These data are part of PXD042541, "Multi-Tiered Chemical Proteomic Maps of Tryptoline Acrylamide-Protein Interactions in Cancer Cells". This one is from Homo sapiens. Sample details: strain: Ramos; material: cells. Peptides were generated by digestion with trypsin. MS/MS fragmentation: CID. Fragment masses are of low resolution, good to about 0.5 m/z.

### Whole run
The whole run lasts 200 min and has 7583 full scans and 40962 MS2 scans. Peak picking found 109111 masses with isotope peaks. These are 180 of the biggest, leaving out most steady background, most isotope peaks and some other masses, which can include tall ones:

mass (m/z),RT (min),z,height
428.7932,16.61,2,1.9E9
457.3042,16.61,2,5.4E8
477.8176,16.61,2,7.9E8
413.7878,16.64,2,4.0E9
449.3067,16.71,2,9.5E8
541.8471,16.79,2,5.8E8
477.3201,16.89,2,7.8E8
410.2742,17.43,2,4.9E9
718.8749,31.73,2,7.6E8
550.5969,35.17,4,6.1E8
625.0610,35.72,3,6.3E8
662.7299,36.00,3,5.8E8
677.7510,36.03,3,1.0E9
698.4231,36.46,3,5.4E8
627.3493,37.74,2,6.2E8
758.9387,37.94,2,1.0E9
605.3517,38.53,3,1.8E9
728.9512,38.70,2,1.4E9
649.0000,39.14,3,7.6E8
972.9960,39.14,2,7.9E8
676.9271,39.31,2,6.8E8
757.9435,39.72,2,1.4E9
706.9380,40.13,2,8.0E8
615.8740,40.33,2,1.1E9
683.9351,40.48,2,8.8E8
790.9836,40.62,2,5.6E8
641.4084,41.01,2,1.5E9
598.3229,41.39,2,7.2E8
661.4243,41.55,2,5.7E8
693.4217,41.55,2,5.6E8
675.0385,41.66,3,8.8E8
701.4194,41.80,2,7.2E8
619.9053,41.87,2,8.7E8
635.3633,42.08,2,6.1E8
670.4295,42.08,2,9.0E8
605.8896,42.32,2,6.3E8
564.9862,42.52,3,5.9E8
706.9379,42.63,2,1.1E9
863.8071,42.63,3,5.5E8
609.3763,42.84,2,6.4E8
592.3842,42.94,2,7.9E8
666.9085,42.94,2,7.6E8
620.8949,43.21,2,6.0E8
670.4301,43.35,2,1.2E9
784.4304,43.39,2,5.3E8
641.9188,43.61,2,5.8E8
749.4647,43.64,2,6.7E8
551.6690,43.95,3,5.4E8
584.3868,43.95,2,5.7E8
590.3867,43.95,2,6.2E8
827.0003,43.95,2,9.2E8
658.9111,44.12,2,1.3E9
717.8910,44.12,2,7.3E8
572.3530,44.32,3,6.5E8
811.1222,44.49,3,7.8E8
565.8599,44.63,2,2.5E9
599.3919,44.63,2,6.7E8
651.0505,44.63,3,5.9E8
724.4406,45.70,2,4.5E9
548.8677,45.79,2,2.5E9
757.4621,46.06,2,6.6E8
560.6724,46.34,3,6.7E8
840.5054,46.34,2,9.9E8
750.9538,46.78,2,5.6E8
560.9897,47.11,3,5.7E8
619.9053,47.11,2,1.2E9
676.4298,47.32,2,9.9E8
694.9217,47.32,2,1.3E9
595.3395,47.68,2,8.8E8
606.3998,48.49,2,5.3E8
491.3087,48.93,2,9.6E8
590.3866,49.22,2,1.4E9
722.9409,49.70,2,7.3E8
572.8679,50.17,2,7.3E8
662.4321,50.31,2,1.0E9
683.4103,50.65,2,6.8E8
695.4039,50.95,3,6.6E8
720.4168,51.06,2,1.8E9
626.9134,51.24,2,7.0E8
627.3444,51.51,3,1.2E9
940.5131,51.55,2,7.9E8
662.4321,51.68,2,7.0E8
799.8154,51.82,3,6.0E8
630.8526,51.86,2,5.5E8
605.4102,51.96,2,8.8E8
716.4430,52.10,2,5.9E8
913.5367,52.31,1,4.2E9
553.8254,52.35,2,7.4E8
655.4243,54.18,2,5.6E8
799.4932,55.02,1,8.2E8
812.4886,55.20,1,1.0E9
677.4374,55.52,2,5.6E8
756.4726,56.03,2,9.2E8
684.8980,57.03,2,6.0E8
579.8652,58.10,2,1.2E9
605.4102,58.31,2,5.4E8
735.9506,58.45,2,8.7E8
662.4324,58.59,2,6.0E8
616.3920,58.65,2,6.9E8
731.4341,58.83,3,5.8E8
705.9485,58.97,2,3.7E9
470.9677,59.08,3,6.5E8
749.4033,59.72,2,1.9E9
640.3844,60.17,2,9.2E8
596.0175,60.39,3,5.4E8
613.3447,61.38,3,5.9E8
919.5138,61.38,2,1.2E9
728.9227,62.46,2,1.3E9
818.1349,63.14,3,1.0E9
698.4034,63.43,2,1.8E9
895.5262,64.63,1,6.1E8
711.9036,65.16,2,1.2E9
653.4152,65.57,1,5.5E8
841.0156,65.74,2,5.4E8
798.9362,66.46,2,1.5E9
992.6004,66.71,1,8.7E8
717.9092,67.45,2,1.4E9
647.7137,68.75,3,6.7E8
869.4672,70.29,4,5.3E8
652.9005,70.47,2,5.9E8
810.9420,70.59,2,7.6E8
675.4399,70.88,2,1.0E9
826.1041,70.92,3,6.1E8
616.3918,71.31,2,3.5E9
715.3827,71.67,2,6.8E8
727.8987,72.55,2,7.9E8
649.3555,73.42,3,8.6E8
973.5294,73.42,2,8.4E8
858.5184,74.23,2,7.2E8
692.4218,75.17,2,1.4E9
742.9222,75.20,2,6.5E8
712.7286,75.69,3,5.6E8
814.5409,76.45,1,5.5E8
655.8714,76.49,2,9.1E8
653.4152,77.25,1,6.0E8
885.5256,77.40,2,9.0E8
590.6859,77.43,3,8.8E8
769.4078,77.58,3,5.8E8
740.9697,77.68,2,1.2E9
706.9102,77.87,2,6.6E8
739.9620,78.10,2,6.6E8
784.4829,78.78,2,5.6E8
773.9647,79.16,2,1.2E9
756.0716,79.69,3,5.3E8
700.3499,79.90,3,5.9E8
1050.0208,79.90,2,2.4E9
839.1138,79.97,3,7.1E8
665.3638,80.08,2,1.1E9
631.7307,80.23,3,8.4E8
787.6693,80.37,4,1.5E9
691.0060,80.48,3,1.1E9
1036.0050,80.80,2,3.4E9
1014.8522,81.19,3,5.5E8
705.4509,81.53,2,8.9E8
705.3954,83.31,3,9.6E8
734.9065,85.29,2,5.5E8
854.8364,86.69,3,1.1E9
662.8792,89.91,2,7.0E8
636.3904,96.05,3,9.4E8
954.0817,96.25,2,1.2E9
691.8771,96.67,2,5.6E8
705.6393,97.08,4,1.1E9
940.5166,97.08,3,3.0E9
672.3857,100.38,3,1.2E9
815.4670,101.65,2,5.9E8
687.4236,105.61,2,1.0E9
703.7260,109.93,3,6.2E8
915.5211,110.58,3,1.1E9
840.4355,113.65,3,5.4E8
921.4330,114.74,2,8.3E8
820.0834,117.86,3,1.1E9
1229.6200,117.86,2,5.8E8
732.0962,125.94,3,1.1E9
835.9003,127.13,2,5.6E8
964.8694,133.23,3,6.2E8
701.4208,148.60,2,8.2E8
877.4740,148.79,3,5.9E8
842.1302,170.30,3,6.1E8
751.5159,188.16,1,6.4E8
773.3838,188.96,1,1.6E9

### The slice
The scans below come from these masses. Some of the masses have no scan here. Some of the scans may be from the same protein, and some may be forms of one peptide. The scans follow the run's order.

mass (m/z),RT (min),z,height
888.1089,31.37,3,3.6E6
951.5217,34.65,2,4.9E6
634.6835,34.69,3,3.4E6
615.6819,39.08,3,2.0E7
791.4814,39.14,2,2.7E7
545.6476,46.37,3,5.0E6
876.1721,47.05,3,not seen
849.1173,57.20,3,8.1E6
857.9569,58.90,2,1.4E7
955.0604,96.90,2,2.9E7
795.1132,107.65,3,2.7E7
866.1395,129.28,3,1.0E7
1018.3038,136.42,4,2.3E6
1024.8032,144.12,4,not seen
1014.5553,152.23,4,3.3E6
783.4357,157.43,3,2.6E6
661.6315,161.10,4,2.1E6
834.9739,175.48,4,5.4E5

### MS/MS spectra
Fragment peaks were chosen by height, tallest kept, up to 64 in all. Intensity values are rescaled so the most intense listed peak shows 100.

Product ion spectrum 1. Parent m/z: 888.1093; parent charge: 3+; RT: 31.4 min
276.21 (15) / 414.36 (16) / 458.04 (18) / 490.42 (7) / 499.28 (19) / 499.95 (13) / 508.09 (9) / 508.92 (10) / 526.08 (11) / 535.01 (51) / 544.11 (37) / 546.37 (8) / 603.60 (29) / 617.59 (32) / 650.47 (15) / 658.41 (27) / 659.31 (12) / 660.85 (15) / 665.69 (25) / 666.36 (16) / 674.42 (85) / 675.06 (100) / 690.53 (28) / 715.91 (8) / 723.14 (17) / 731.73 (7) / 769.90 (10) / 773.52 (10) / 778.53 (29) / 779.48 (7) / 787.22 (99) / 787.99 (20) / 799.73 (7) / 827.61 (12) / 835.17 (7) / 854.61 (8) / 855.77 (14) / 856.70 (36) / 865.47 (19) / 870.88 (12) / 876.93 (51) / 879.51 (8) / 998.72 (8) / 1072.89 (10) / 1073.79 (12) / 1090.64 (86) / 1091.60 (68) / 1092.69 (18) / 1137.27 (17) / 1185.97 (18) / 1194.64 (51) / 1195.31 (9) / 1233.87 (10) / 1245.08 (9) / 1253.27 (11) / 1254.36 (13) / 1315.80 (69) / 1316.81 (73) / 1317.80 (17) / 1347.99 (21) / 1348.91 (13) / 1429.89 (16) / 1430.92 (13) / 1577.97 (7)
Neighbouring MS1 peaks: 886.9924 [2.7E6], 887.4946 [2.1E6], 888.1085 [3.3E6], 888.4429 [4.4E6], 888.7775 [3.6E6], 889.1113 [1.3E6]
Candidates, best first:
#1 [TMTpro]-ASLNHSTAFNPQPQSQMQDTR [99%]
Source protein: Runt-related transcription factor 1 (RUNX1, Q01196)
Assignments: 276.21 [y2+], 414.36 [b5++], 458.04 [b6++], 544.11 [b8++], 617.59 [b9++], 650.47 [y5+], 658.41 [y11++], 665.69 [b10-H2O++], 674.42 [b10++], 690.53 [b4+], 723.14 [b11++], 778.53 [y6+], 779.48 [y6+ M+1], 787.22 [b12++], 799.73 [a5+], 827.61 [b5+], 865.47 [y7+], 1072.89 [b17++], 1090.64 [y9+], 1091.60 [y9+ M+1], 1233.87 [b9+], 1245.08 [b20++], 1315.80 [y11+], 1347.99 [b10+], 1348.91 [b10+ M+1], 1429.89 [y12+], 1430.92 [y12+ M+1]

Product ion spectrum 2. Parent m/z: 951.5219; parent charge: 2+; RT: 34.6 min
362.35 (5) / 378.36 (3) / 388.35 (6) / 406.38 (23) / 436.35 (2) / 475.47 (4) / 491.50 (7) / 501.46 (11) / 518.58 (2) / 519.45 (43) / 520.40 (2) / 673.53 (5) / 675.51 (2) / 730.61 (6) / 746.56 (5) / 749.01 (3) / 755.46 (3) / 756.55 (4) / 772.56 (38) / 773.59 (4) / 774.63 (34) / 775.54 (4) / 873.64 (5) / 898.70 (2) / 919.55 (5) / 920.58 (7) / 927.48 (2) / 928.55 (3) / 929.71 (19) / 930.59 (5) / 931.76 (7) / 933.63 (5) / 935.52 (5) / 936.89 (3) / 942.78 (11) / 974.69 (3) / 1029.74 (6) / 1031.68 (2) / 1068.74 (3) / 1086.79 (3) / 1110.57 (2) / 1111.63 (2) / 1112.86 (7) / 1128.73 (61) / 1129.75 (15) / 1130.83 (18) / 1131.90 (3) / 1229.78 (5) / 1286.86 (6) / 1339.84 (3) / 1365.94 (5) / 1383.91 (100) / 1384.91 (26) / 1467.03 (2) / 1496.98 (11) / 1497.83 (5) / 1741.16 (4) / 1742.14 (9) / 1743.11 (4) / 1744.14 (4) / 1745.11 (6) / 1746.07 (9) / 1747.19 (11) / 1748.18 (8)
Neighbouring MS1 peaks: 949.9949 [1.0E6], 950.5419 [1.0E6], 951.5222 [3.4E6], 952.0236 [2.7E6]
Candidates, best first:
#1 [TMTpro]-TLPGTPGTTPPAASSSR [99%]
Source protein: Dystrophia myotonica WD repeat-containing protein (DMWD, Q09019)
Assignments: 406.38 [b1+], 436.35 [y4+], 491.50 [a2+], 501.46 [b2-H2O+], 519.45 [b2+], 520.40 [b2+ M+1], 673.53 [b4+], 675.51 [y7+], 746.56 [a5+], 749.01 [y16++], 755.46 [y8-NH3+], 756.55 [b5-H2O+], 772.56 [y8+], 773.59 [y8+ M+1], 774.63 [b5+], 775.54 [b5+ M+1], 873.64 [y9+], 928.55 [b7+], 942.78 [prec-H2O++], 974.69 [y10+], 1029.74 [b8+], 1031.68 [y11+], 1112.86 [b9-H2O+], 1128.73 [y12+], 1129.75 [y12+ M+1], 1130.83 [b9+], 1131.90 [b9+ M+1], 1229.78 [y13+], 1286.86 [y14+], 1365.94 [y15-H2O+], 1383.91 [y15+], 1384.91 [y15+ M+1], 1467.03 [b13+], 1496.98 [y16+], 1497.83 [y16+ M+1]

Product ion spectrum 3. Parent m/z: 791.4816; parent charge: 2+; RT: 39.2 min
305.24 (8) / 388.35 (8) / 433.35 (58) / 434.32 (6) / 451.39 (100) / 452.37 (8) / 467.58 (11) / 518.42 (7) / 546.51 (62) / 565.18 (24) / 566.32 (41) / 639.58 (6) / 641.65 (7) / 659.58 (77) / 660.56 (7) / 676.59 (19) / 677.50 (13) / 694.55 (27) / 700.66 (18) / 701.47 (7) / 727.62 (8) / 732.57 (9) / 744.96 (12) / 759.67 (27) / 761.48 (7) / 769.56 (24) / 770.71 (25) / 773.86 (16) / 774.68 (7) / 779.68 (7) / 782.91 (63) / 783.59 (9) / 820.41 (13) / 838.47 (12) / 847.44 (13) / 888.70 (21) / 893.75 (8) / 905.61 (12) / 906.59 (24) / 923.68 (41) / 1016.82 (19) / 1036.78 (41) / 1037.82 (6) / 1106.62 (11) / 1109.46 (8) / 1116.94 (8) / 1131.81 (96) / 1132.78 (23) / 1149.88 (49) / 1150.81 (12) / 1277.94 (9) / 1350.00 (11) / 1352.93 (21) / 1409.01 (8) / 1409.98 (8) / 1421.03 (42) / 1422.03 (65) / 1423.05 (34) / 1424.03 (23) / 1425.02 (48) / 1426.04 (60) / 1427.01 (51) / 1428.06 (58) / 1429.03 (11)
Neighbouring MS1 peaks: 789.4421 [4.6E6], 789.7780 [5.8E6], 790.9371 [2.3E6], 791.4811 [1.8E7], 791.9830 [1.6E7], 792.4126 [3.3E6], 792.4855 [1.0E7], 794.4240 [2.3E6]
Candidates, best first:
#1 [TMTpro]-QLLQTQDK[TMTpro] [98%]
Source protein: PR domain zinc finger protein 2 (PRDM2, Q13029)
Assignments: 433.35 [b1+], 434.32 [b1+ M+1], 451.39 [y1+], 452.37 [y1+ M+1], 518.42 [a2+], 546.51 [b2+], 641.65 [b3-H2O+], 659.58 [b3+], 660.56 [b3+ M+1], 676.59 [y3-H2O+], 694.55 [y3+], 759.67 [a4+], 769.56 [b4-H2O+], 782.91 [prec-H2O++], 888.70 [b5+], 905.61 [y5-H2O+], 906.59 [y5-NH3+], 923.68 [y5+], 1016.82 [b6+], 1036.78 [y6+], 1037.82 [y6+ M+1], 1131.81 [b7+], 1149.88 [y7+], 1150.81 [y7+ M+1]

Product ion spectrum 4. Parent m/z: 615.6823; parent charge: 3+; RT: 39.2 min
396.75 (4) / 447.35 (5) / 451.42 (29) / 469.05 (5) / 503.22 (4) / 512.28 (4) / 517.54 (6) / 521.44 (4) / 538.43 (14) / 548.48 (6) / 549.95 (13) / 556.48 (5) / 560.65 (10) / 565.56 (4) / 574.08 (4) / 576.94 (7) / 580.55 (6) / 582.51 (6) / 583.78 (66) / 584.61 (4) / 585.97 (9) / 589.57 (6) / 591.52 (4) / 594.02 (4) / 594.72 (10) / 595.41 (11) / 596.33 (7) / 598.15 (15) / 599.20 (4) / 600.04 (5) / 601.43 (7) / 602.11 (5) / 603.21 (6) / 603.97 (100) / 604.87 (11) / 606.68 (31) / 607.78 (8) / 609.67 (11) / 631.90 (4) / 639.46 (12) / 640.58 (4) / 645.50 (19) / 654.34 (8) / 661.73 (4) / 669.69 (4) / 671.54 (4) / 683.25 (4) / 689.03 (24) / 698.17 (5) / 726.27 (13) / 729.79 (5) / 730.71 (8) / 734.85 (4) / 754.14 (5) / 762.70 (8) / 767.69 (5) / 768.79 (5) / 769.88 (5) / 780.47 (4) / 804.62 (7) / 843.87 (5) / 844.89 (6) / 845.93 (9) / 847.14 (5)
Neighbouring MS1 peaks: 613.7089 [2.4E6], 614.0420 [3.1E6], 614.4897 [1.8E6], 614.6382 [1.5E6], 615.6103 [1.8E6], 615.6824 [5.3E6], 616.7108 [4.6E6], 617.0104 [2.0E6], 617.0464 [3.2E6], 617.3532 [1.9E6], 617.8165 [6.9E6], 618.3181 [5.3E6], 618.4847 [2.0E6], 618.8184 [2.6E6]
Candidates, best first:
#1 [TMTpro]-LDASISNNSTSK[TMTpro] [98%]
Source protein: Ski-like protein (SKIL, P12757)
Assignments: 451.42 [y1+], 538.43 [y2+], 560.65 [b8++], 603.97 [b9++], 639.46 [y3+], 640.58 [y3+ M+1], 645.50 [b10-H2O++], 654.34 [b10++], 689.03 [b11-H2O++], 726.27 [y4+], 804.62 [b5+]

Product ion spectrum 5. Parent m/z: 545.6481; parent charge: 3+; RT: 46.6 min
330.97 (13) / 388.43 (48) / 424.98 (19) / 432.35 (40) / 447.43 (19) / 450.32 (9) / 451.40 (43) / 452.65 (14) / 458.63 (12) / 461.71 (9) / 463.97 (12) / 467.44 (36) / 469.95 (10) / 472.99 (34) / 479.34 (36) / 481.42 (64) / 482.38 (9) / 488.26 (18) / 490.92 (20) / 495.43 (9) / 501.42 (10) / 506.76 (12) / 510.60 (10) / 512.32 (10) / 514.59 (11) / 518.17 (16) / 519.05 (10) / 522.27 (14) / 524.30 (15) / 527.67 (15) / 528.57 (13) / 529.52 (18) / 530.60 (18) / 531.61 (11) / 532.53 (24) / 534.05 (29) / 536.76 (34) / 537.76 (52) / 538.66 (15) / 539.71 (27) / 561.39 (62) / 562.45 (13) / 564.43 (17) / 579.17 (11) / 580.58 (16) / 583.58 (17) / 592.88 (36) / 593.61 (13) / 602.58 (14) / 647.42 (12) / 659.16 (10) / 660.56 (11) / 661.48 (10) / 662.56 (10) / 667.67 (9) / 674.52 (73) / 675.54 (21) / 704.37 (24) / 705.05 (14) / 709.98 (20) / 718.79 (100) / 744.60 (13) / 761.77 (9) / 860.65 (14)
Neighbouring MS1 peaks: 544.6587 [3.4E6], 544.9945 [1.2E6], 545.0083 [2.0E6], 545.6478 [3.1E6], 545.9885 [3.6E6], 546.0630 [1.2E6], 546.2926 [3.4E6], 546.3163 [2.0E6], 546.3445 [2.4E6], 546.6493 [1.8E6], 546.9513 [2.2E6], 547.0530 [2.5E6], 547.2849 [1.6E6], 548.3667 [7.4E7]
Candidates, best first:
#1 INK[TMTpro]DWLEGTVR [98%]
Source protein: Neutrophil cytosol factor 4 (NCF4, Q15080)
Assignments: 330.97 [b3++], 388.43 [b4++], 432.35 [y4+], 481.42 [b5++], 488.26 [y8++], 537.76 [b6++], 561.39 [y5+], 562.45 [y5+ M+1], 602.58 [b7++], 660.56 [b3+], 674.52 [y6+], 675.54 [y6+ M+1], 761.77 [y10++], 860.65 [y7+]

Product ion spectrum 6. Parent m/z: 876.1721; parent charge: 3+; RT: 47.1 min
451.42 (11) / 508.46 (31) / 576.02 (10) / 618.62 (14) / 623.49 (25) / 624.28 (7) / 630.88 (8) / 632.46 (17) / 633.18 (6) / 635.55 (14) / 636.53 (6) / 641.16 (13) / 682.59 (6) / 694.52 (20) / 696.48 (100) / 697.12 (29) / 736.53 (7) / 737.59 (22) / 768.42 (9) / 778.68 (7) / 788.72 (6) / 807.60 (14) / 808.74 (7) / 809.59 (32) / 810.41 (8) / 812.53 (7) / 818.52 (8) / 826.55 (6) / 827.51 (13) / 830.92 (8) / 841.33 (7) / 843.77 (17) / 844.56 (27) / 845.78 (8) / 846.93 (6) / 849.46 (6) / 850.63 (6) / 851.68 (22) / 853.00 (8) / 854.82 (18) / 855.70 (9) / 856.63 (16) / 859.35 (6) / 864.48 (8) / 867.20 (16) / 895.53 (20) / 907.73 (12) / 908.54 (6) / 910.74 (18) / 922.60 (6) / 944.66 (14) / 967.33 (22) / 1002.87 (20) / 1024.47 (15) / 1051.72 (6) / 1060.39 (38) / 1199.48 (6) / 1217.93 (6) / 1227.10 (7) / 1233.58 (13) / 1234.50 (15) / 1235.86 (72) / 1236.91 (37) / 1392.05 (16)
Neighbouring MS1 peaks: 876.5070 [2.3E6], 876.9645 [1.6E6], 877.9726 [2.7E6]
Candidates, best first:
#1 [TMTpro]-K[TMTpro]PSQTLQPSEDLADGK[TMTpro] [99%]
Source protein: PR domain zinc finger protein 2 (PRDM2, Q13029)
Assignments: 451.42 [y1+], 508.46 [y2+], 576.02 [b5++], 618.62 [y9++], 623.49 [y3+], 632.46 [b6++], 682.59 [y10++], 694.52 [y4+], 696.48 [b7++], 737.59 [b1+], 788.72 [b9++], 807.60 [y5+], 808.74 [y5+ M+1], 853.00 [b10++], 910.74 [b11++], 922.60 [y6+], 967.33 [b12++], 1002.87 [b13++], 1060.39 [b14++], 1235.86 [y9+ or a6+], 1392.05 [b7+]

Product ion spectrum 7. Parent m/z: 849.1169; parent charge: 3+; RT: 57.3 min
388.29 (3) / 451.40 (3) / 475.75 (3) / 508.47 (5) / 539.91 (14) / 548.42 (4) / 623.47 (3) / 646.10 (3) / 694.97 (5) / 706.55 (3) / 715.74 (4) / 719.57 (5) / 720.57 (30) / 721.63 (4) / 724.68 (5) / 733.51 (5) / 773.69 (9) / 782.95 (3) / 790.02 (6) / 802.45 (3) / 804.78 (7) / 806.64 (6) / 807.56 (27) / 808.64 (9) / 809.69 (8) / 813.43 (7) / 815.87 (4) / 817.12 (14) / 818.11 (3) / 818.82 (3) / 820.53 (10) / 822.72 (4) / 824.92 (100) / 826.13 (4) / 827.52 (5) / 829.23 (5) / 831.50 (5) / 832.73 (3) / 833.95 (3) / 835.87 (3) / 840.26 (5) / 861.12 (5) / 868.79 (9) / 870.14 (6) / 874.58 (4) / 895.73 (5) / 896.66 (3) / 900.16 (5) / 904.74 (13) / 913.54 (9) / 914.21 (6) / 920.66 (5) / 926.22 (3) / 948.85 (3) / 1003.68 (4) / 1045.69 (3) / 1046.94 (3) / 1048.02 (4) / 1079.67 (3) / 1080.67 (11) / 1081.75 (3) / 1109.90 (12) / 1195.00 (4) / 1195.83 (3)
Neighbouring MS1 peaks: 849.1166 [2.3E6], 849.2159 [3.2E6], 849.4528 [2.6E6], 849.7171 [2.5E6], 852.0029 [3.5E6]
Candidates, best first:
#1 WK[TMTpro]GDNSSVSSLC[Carbamidomethyl]ISPDGK[TMTpro] [99%]
Source protein: WD repeat-containing protein 43 (WDR43, Q15061)
Assignments: 451.40 [y1+], 508.47 [y2+], 623.47 [y3+], 720.57 [y4+], 721.63 [y4+ M+1], 773.69 [b4-H2O+], 807.56 [y5+], 808.64 [y5+ M+1], 904.74 [b14-H2O++], 913.54 [b14++], 920.66 [y6+], 1079.67 [b7+], 1080.67 [y7+], 1081.75 [y7+ M+1]

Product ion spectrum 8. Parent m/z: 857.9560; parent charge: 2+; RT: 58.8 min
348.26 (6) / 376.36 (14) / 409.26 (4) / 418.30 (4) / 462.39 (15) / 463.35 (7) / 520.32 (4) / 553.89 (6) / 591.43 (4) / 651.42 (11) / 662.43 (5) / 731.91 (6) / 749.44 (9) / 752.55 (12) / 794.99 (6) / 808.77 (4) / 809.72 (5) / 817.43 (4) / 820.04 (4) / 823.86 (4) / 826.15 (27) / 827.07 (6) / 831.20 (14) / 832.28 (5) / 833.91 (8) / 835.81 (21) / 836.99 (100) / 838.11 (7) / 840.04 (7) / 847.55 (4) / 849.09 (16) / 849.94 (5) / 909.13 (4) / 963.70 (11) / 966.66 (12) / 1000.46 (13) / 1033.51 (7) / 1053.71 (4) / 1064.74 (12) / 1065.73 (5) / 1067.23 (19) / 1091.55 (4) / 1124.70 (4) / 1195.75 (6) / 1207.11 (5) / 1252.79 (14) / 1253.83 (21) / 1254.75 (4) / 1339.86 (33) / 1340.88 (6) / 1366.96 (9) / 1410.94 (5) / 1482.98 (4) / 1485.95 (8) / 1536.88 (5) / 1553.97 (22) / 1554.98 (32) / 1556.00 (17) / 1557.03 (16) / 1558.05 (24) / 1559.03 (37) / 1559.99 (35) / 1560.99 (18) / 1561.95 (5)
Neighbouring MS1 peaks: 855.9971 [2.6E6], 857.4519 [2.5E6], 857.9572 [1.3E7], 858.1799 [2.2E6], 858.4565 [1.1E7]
Candidates, best first:
#1 [TMTpro]-ASGMTTLSAELSSR [99%]
Source protein: Runt-related transcription factor 1 (RUNX1, Q01196)
Assignments: 376.36 [b1+], 462.39 [y4+], 520.32 [b3+], 591.43 [y5+], 651.42 [b4+], 662.43 [y6+], 749.44 [y7+], 752.55 [b5+], 849.09 [prec-H2O++], 963.70 [y9+], 966.66 [b7+], 1053.71 [b8+], 1064.74 [y10+], 1065.73 [y10+ M+1], 1124.70 [b9+], 1195.75 [y11+], 1252.79 [y12+], 1253.83 [b10+], 1254.75 [b10+ M+1], 1339.86 [y13+], 1340.88 [y13+ M+1], 1366.96 [b11+]

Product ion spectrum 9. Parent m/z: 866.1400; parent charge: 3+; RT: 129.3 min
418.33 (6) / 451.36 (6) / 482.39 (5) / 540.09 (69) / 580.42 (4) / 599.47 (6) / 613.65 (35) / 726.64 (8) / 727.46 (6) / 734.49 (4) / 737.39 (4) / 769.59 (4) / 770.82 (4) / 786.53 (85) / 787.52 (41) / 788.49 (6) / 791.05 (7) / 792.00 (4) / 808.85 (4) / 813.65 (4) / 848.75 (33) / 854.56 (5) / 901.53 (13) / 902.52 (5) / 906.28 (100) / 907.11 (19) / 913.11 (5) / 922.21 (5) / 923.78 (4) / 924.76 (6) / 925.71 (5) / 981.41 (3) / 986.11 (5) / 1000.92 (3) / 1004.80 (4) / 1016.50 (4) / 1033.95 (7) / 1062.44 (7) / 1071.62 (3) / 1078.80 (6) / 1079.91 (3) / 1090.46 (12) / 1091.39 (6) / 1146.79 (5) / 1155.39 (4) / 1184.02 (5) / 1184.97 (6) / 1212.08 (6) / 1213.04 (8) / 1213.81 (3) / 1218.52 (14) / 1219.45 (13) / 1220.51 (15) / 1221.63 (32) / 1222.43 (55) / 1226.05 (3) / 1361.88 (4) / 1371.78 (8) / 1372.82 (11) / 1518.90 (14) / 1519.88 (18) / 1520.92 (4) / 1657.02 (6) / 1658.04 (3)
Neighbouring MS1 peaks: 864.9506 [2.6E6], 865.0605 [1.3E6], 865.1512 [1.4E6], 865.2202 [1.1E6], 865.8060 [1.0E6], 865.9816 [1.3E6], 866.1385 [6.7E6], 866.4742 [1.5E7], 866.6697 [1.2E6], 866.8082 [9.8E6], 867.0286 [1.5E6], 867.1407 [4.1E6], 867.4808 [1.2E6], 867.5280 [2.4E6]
Candidates, best first:
#1 [TMTpro]-ILK[TMTpro]DFPEEDDPTNWLR [99%]
Source protein: Neutrophil cytosol factor 4 (NCF4, Q15080)
Assignments: 418.33 [b1+], 451.36 [y7++], 540.09 [b4++], 613.65 [b5++], 726.64 [b7++], 769.59 [y6-NH3+], 786.53 [y6+], 787.52 [y6+ M+1], 791.05 [b8++], 848.75 [b9++], 901.53 [y7+], 902.52 [y7+ M+1], 906.28 [b10++], 1016.50 [y8+], 1033.95 [y14++], 1062.44 [b13++], 1078.80 [b4+], 1079.91 [b4+ M+1], 1090.46 [y15++], 1155.39 [b14++], 1226.05 [b5+], 1371.78 [y11+], 1518.90 [y12+]

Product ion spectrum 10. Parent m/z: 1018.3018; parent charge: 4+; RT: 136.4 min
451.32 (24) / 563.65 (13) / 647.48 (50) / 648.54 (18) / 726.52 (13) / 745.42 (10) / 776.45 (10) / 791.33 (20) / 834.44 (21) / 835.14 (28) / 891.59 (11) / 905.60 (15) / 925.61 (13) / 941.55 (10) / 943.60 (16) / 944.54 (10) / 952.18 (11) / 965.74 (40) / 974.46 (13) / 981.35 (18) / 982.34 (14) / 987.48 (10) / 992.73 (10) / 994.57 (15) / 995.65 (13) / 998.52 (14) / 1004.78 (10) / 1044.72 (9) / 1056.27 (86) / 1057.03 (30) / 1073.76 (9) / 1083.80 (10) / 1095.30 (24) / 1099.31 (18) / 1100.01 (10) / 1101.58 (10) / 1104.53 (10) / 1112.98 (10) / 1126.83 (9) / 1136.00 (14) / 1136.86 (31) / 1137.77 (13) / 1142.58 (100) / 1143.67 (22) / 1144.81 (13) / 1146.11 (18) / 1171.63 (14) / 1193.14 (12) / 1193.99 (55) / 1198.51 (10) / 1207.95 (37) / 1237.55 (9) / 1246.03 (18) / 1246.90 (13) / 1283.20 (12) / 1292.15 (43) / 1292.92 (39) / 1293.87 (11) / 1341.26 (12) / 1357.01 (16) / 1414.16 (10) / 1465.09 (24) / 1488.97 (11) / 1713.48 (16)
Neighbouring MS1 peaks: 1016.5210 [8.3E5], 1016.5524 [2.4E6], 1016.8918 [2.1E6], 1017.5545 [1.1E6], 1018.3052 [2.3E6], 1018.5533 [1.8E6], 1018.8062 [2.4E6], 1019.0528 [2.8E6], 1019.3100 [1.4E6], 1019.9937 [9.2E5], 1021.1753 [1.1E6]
Candidates, best first:
#1 [TMTpro]-SAVM[Oxidation]SFTVTDEPVYIDLTLSENK[TMTpro]EEPVK[TMTpro] [99%]
Source protein: WD repeat-containing protein 43 (WDR43, Q15061)
Assignments: 451.32 [y1+], 647.48 [y3+], 648.54 [y3+ M+1], 726.52 [y7++], 776.45 [y4+], 905.60 [y5+], 925.61 [b6-H2O+], 941.55 [y11++], 943.60 [b6+], 944.54 [b6+ M+1], 981.35 [b15++], 1044.72 [b7+], 1095.30 [b17++], 1136.86 [b18-H2O++], 1193.99 [y15++], 1246.03 [b20++], 1292.15 [y17++], 1414.16 [y19++]

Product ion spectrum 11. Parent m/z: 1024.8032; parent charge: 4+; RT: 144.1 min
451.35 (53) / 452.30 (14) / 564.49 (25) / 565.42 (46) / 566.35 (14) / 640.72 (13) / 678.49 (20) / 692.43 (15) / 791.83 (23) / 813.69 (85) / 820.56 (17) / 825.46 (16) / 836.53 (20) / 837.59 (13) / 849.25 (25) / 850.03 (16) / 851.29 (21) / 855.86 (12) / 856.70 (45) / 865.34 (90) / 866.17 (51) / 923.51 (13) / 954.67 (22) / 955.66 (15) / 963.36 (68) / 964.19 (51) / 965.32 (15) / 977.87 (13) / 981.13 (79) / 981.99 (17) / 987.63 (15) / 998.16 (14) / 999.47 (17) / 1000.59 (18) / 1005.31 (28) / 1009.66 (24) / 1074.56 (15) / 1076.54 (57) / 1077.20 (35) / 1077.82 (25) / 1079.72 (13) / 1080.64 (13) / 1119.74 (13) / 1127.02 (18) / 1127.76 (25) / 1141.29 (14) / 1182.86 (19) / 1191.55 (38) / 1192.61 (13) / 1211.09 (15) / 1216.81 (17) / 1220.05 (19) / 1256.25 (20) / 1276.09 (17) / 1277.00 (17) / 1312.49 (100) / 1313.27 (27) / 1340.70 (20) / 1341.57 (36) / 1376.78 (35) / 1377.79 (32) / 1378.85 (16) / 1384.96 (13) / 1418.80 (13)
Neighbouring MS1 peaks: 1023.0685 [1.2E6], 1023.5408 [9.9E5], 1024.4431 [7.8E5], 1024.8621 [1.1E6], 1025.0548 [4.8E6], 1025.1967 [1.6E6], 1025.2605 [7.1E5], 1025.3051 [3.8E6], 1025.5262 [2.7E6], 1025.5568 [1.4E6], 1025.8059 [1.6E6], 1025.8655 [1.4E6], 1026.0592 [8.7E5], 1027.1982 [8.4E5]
Candidates, best first:
#1 [TMTpro]-GK[TMTpro]EDLQTNSFPVLLTQGLESNDFEM[Oxidation]LNK[TMTpro] [99%]
Source protein: WD repeat-containing protein 43 (WDR43, Q15061)
Assignments: 451.35 [y1+], 452.30 [y1+ M+1], 565.42 [y2+], 566.35 [y2+ M+1], 640.72 [b6++], 678.49 [y3+], 791.83 [b9++], 825.46 [y4+], 865.34 [b10++], 923.51 [b3+], 954.67 [y5+], 955.66 [y5+ M+1], 963.36 [b12++], 1076.54 [b14++], 1216.81 [y7+], 1276.09 [b18++], 1340.70 [b19++]

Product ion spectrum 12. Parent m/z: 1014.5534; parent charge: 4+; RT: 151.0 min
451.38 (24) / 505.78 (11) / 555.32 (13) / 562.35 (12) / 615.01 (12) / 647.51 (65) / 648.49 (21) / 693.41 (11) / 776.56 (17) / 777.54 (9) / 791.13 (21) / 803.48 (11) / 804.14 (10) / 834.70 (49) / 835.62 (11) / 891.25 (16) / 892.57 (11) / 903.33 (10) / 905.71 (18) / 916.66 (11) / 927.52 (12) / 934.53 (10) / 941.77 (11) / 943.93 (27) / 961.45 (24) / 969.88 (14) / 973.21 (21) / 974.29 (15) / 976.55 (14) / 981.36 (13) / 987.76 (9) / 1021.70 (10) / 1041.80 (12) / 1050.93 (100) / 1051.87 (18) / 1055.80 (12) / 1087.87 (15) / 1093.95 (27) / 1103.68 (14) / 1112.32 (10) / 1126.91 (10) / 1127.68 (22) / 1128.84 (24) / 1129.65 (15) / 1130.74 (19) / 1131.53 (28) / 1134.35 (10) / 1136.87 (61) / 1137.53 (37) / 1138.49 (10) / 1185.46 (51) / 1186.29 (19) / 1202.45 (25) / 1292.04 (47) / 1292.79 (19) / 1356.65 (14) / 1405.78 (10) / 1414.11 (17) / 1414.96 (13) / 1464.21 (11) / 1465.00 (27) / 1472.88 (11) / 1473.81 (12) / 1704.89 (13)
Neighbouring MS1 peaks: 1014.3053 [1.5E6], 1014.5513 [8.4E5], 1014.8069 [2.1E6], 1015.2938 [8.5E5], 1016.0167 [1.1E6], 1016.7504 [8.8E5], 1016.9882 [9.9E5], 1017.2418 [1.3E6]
Candidates, best first:
#1 [TMTpro]-SAVMSFTVTDEPVYIDLTLSENK[TMTpro]EEPVK[TMTpro] as its M+1 isotope [40%]
#2 [TMTpro]-SAVMSFTVTDEPVYIDLTLSEN[Deamidated]K[TMTpro]EEPVK[TMTpro] [25%]
Source protein: WD repeat-containing protein 43 (WDR43, Q15061), if the peptide is right
Assignments (best match): 451.38 [y1+], 562.35 [b3+], 647.51 [y3+], 648.49 [y3+ M+1], 693.41 [b4+], 776.56 [y4+], 777.54 [y4+ M+1], 791.13 [y8++], 834.70 [y9++], 891.25 [y10++], 905.71 [y5+], 916.66 [b14++], 927.52 [b6+], 941.77 [y11++], 973.21 [b15++], 1021.70 [b16-H2O++], 1055.80 [y13++], 1112.32 [y14++], 1127.68 [b8+], 1128.84 [b18-H2O++], 1137.53 [b18++], 1185.46 [b19-H2O++ or y15-NH3++], 1292.04 [y17++], 1356.65 [y18++], 1414.11 [y19++], 1464.21 [y20++], 1472.88 [b11+], 1473.81 [b11+ M+1]

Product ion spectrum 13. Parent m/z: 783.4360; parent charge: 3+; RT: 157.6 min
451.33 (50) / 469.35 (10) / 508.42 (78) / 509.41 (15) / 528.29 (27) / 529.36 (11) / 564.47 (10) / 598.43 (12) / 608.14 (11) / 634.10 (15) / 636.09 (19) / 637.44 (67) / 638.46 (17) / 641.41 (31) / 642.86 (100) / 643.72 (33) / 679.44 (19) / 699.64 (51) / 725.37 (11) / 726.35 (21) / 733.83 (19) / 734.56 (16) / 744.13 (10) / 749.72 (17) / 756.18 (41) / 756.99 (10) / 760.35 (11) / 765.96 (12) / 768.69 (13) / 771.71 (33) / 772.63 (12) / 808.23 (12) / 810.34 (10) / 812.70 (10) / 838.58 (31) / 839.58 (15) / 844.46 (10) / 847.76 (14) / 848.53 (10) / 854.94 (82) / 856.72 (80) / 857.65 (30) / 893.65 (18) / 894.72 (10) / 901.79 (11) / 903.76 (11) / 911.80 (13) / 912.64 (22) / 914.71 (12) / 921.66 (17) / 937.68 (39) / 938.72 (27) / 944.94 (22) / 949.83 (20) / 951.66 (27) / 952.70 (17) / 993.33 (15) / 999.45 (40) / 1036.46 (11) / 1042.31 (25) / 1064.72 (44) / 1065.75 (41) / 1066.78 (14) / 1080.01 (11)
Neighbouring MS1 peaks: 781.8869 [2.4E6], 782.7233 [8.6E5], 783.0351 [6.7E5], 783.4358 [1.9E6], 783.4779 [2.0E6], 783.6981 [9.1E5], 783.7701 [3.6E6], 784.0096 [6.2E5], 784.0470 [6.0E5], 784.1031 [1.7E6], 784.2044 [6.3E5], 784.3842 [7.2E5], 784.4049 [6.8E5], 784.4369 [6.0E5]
Candidates, best first:
#1 LQNGLQALLISDLSNMEGK[TMTpro] [99%]
Source protein: Nardilysin (NRDC, O43847)
Assignments: 451.33 [y1+], 508.42 [y2+], 509.41 [y2+ M+1], 634.10 [b12++ or y9-H2O++], 637.44 [y3+], 638.46 [y3+ M+1], 642.86 [y9++], 699.64 [y10++], 725.37 [b7+], 756.18 [y11++], 812.70 [y12++], 838.58 [b8+], 839.58 [b8+ M+1], 856.72 [b16++], 949.83 [b18++], 951.66 [b9+], 952.70 [b9+ M+1], 1064.72 [b10+]

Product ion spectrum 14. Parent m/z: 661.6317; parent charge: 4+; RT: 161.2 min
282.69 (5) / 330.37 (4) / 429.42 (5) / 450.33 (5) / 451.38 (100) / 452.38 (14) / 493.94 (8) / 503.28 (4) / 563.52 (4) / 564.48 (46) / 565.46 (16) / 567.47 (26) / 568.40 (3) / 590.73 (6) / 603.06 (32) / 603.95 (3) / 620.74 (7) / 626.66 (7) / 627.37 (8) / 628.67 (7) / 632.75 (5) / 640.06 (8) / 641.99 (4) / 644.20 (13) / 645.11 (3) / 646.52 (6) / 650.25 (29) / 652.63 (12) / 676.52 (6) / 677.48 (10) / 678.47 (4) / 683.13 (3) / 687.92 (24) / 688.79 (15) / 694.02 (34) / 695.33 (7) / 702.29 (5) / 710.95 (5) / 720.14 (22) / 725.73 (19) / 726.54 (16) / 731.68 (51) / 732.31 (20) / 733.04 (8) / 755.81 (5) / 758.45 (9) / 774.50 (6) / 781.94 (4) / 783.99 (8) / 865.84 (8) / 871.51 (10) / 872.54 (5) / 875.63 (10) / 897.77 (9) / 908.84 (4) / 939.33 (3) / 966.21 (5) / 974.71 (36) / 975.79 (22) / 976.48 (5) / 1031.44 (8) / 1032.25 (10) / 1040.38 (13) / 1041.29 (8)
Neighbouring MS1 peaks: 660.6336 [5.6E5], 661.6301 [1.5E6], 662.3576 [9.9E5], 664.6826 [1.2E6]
Candidates, best first:
#1 [TMTpro]-IENLTEEAFNTQVTALIK[TMTpro] as its M+1 isotope [90%]
Source protein: Nardilysin (NRDC, O43847)
Assignments: 451.38 [y1+], 452.38 [y1+ M+1], 564.48 [y2+], 565.46 [y2+ M+1], 567.47 [b7++], 603.06 [b8++], 646.52 [y9++], 676.52 [b9++], 677.48 [y3+], 678.47 [y3+ M+1], 720.14 [y10++], 774.50 [b4+], 783.99 [b11++], 875.63 [b5+], 897.77 [b13++], 974.71 [b15-H2O++]

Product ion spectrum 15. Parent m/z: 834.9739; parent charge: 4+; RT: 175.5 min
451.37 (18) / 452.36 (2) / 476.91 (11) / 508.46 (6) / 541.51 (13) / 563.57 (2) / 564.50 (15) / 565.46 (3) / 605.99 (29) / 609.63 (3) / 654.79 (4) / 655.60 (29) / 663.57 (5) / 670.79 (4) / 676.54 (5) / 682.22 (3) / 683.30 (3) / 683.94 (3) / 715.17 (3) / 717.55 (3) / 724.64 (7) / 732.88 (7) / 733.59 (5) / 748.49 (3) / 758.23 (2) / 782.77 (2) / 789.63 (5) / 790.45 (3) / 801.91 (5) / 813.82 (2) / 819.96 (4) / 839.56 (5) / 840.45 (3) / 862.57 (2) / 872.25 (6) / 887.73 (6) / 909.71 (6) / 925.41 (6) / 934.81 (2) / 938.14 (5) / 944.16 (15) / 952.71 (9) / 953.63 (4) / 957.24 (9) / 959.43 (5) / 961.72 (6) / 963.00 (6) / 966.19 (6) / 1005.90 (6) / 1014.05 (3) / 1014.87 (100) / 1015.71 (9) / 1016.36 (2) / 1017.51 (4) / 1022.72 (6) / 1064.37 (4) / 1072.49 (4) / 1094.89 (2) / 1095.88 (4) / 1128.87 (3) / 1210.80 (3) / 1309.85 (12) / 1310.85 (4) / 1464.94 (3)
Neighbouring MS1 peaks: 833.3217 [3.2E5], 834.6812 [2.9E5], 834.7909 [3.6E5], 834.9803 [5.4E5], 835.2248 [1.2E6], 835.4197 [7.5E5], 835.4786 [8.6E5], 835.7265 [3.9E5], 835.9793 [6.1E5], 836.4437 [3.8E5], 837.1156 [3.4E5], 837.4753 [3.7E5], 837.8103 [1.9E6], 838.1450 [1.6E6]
Candidates, best first:
#1 [TMTpro]-ELEYLEEVPPGNVLGIGGLQDFVLK[TMTpro] [99%]
Source protein: Elongation factor-like GTPase 1 (EFL1, Q7Z2Z2)
Assignments: 451.37 [y1+], 452.36 [y1+ M+1], 476.91 [b5++], 541.51 [b6++], 564.50 [y2+], 565.46 [y2+ M+1], 605.99 [b7++], 655.60 [b8++], 663.57 [y3+], 676.54 [b3+], 782.77 [y12++], 839.56 [b4+], 840.45 [b4+ M+1], 887.73 [b13++], 944.16 [b14++], 952.71 [b5+], 953.63 [b5+ M+1], 957.24 [y16-H2O++], 966.19 [y16++], 1014.87 [y17++], 1064.37 [y18++], 1128.87 [y19++], 1210.80 [b7+], 1309.85 [b8+], 1310.85 [b8+ M+1]

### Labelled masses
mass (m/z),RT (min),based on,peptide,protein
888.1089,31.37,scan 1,[TMTpro]-ASLNHSTAFNPQPQSQMQDTR,RUNX1
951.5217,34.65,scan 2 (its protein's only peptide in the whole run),[TMTpro]-TLPGTPGTTPPAASSSR,DMWD (rests on one peptide)
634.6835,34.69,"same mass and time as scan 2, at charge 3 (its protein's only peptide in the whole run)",[TMTpro]-TLPGTPGTTPPAASSSR,DMWD (rests on one peptide)
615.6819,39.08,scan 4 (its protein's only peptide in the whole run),[TMTpro]-LDASISNNSTSK[TMTpro],SKIL (rests on one peptide)
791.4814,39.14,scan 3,[TMTpro]-QLLQTQDK[TMTpro],PRDM2
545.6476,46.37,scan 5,INK[TMTpro]DWLEGTVR,NCF4
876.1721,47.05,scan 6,[TMTpro]-K[TMTpro]PSQTLQPSEDLADGK[TMTpro],PRDM2
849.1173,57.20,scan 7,WK[TMTpro]GDNSSVSSLC[Carbamidomethyl]ISPDGK[TMTpro],WDR43
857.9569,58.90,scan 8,[TMTpro]-ASGMTTLSAELSSR,RUNX1
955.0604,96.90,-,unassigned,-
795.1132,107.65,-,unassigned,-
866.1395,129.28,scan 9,[TMTpro]-ILK[TMTpro]DFPEEDDPTNWLR,NCF4
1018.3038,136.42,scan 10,[TMTpro]-SAVM[Oxidation]SFTVTDEPVYIDLTLSENK[TMTpro]EEPVK[TMTpro],WDR43
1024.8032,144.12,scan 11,[TMTpro]-GK[TMTpro]EDLQTNSFPVLLTQGLESNDFEM[Oxidation]LNK[TMTpro],WDR43
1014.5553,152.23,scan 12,[TMTpro]-SAVMSFTVTDEPVYIDLTLSENK[TMTpro]EEPVK[TMTpro] as its M+1 isotope (only a guess),"WDR43, if the peptide is right"
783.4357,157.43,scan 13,LQNGLQALLISDLSNMEGK[TMTpro],NRDC
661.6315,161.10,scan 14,[TMTpro]-IENLTEEAFNTQVTALIK[TMTpro] as its M+1 isotope,NRDC
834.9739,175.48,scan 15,[TMTpro]-ELEYLEEVPPGNVLGIGGLQDFVLK[TMTpro],EFL1

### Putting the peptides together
- Scans 1 and 8: 2 peptides of Runt-related transcription factor 1 (RUNX1, Q01196). These scans cover residues 224-244 and 280-293 of its 453 residues.
- Scans 3 and 6: 2 peptides of PR domain zinc finger protein 2 (PRDM2, Q13029). These scans cover residues 419-434 and 693-700 of its 1718 residues.
- Scans 5 and 9: 2 peptides of Neutrophil cytosol factor 4 (NCF4, Q15080). These scans cover residues 203-213 and 226-241 of its 339 residues.
- Scans 7, 10 and 11: 3 peptides of WD repeat-containing protein 43 (WDR43, Q15061). These scans cover residues 164-181, 259-286 and 453-480 of its 677 residues. Scan 12 may belong here too.
- Scans 13 and 14: 2 peptides of Nardilysin (NRDC, O43847). These scans cover residues 118-136 and 1006-1023 of its 1151 residues.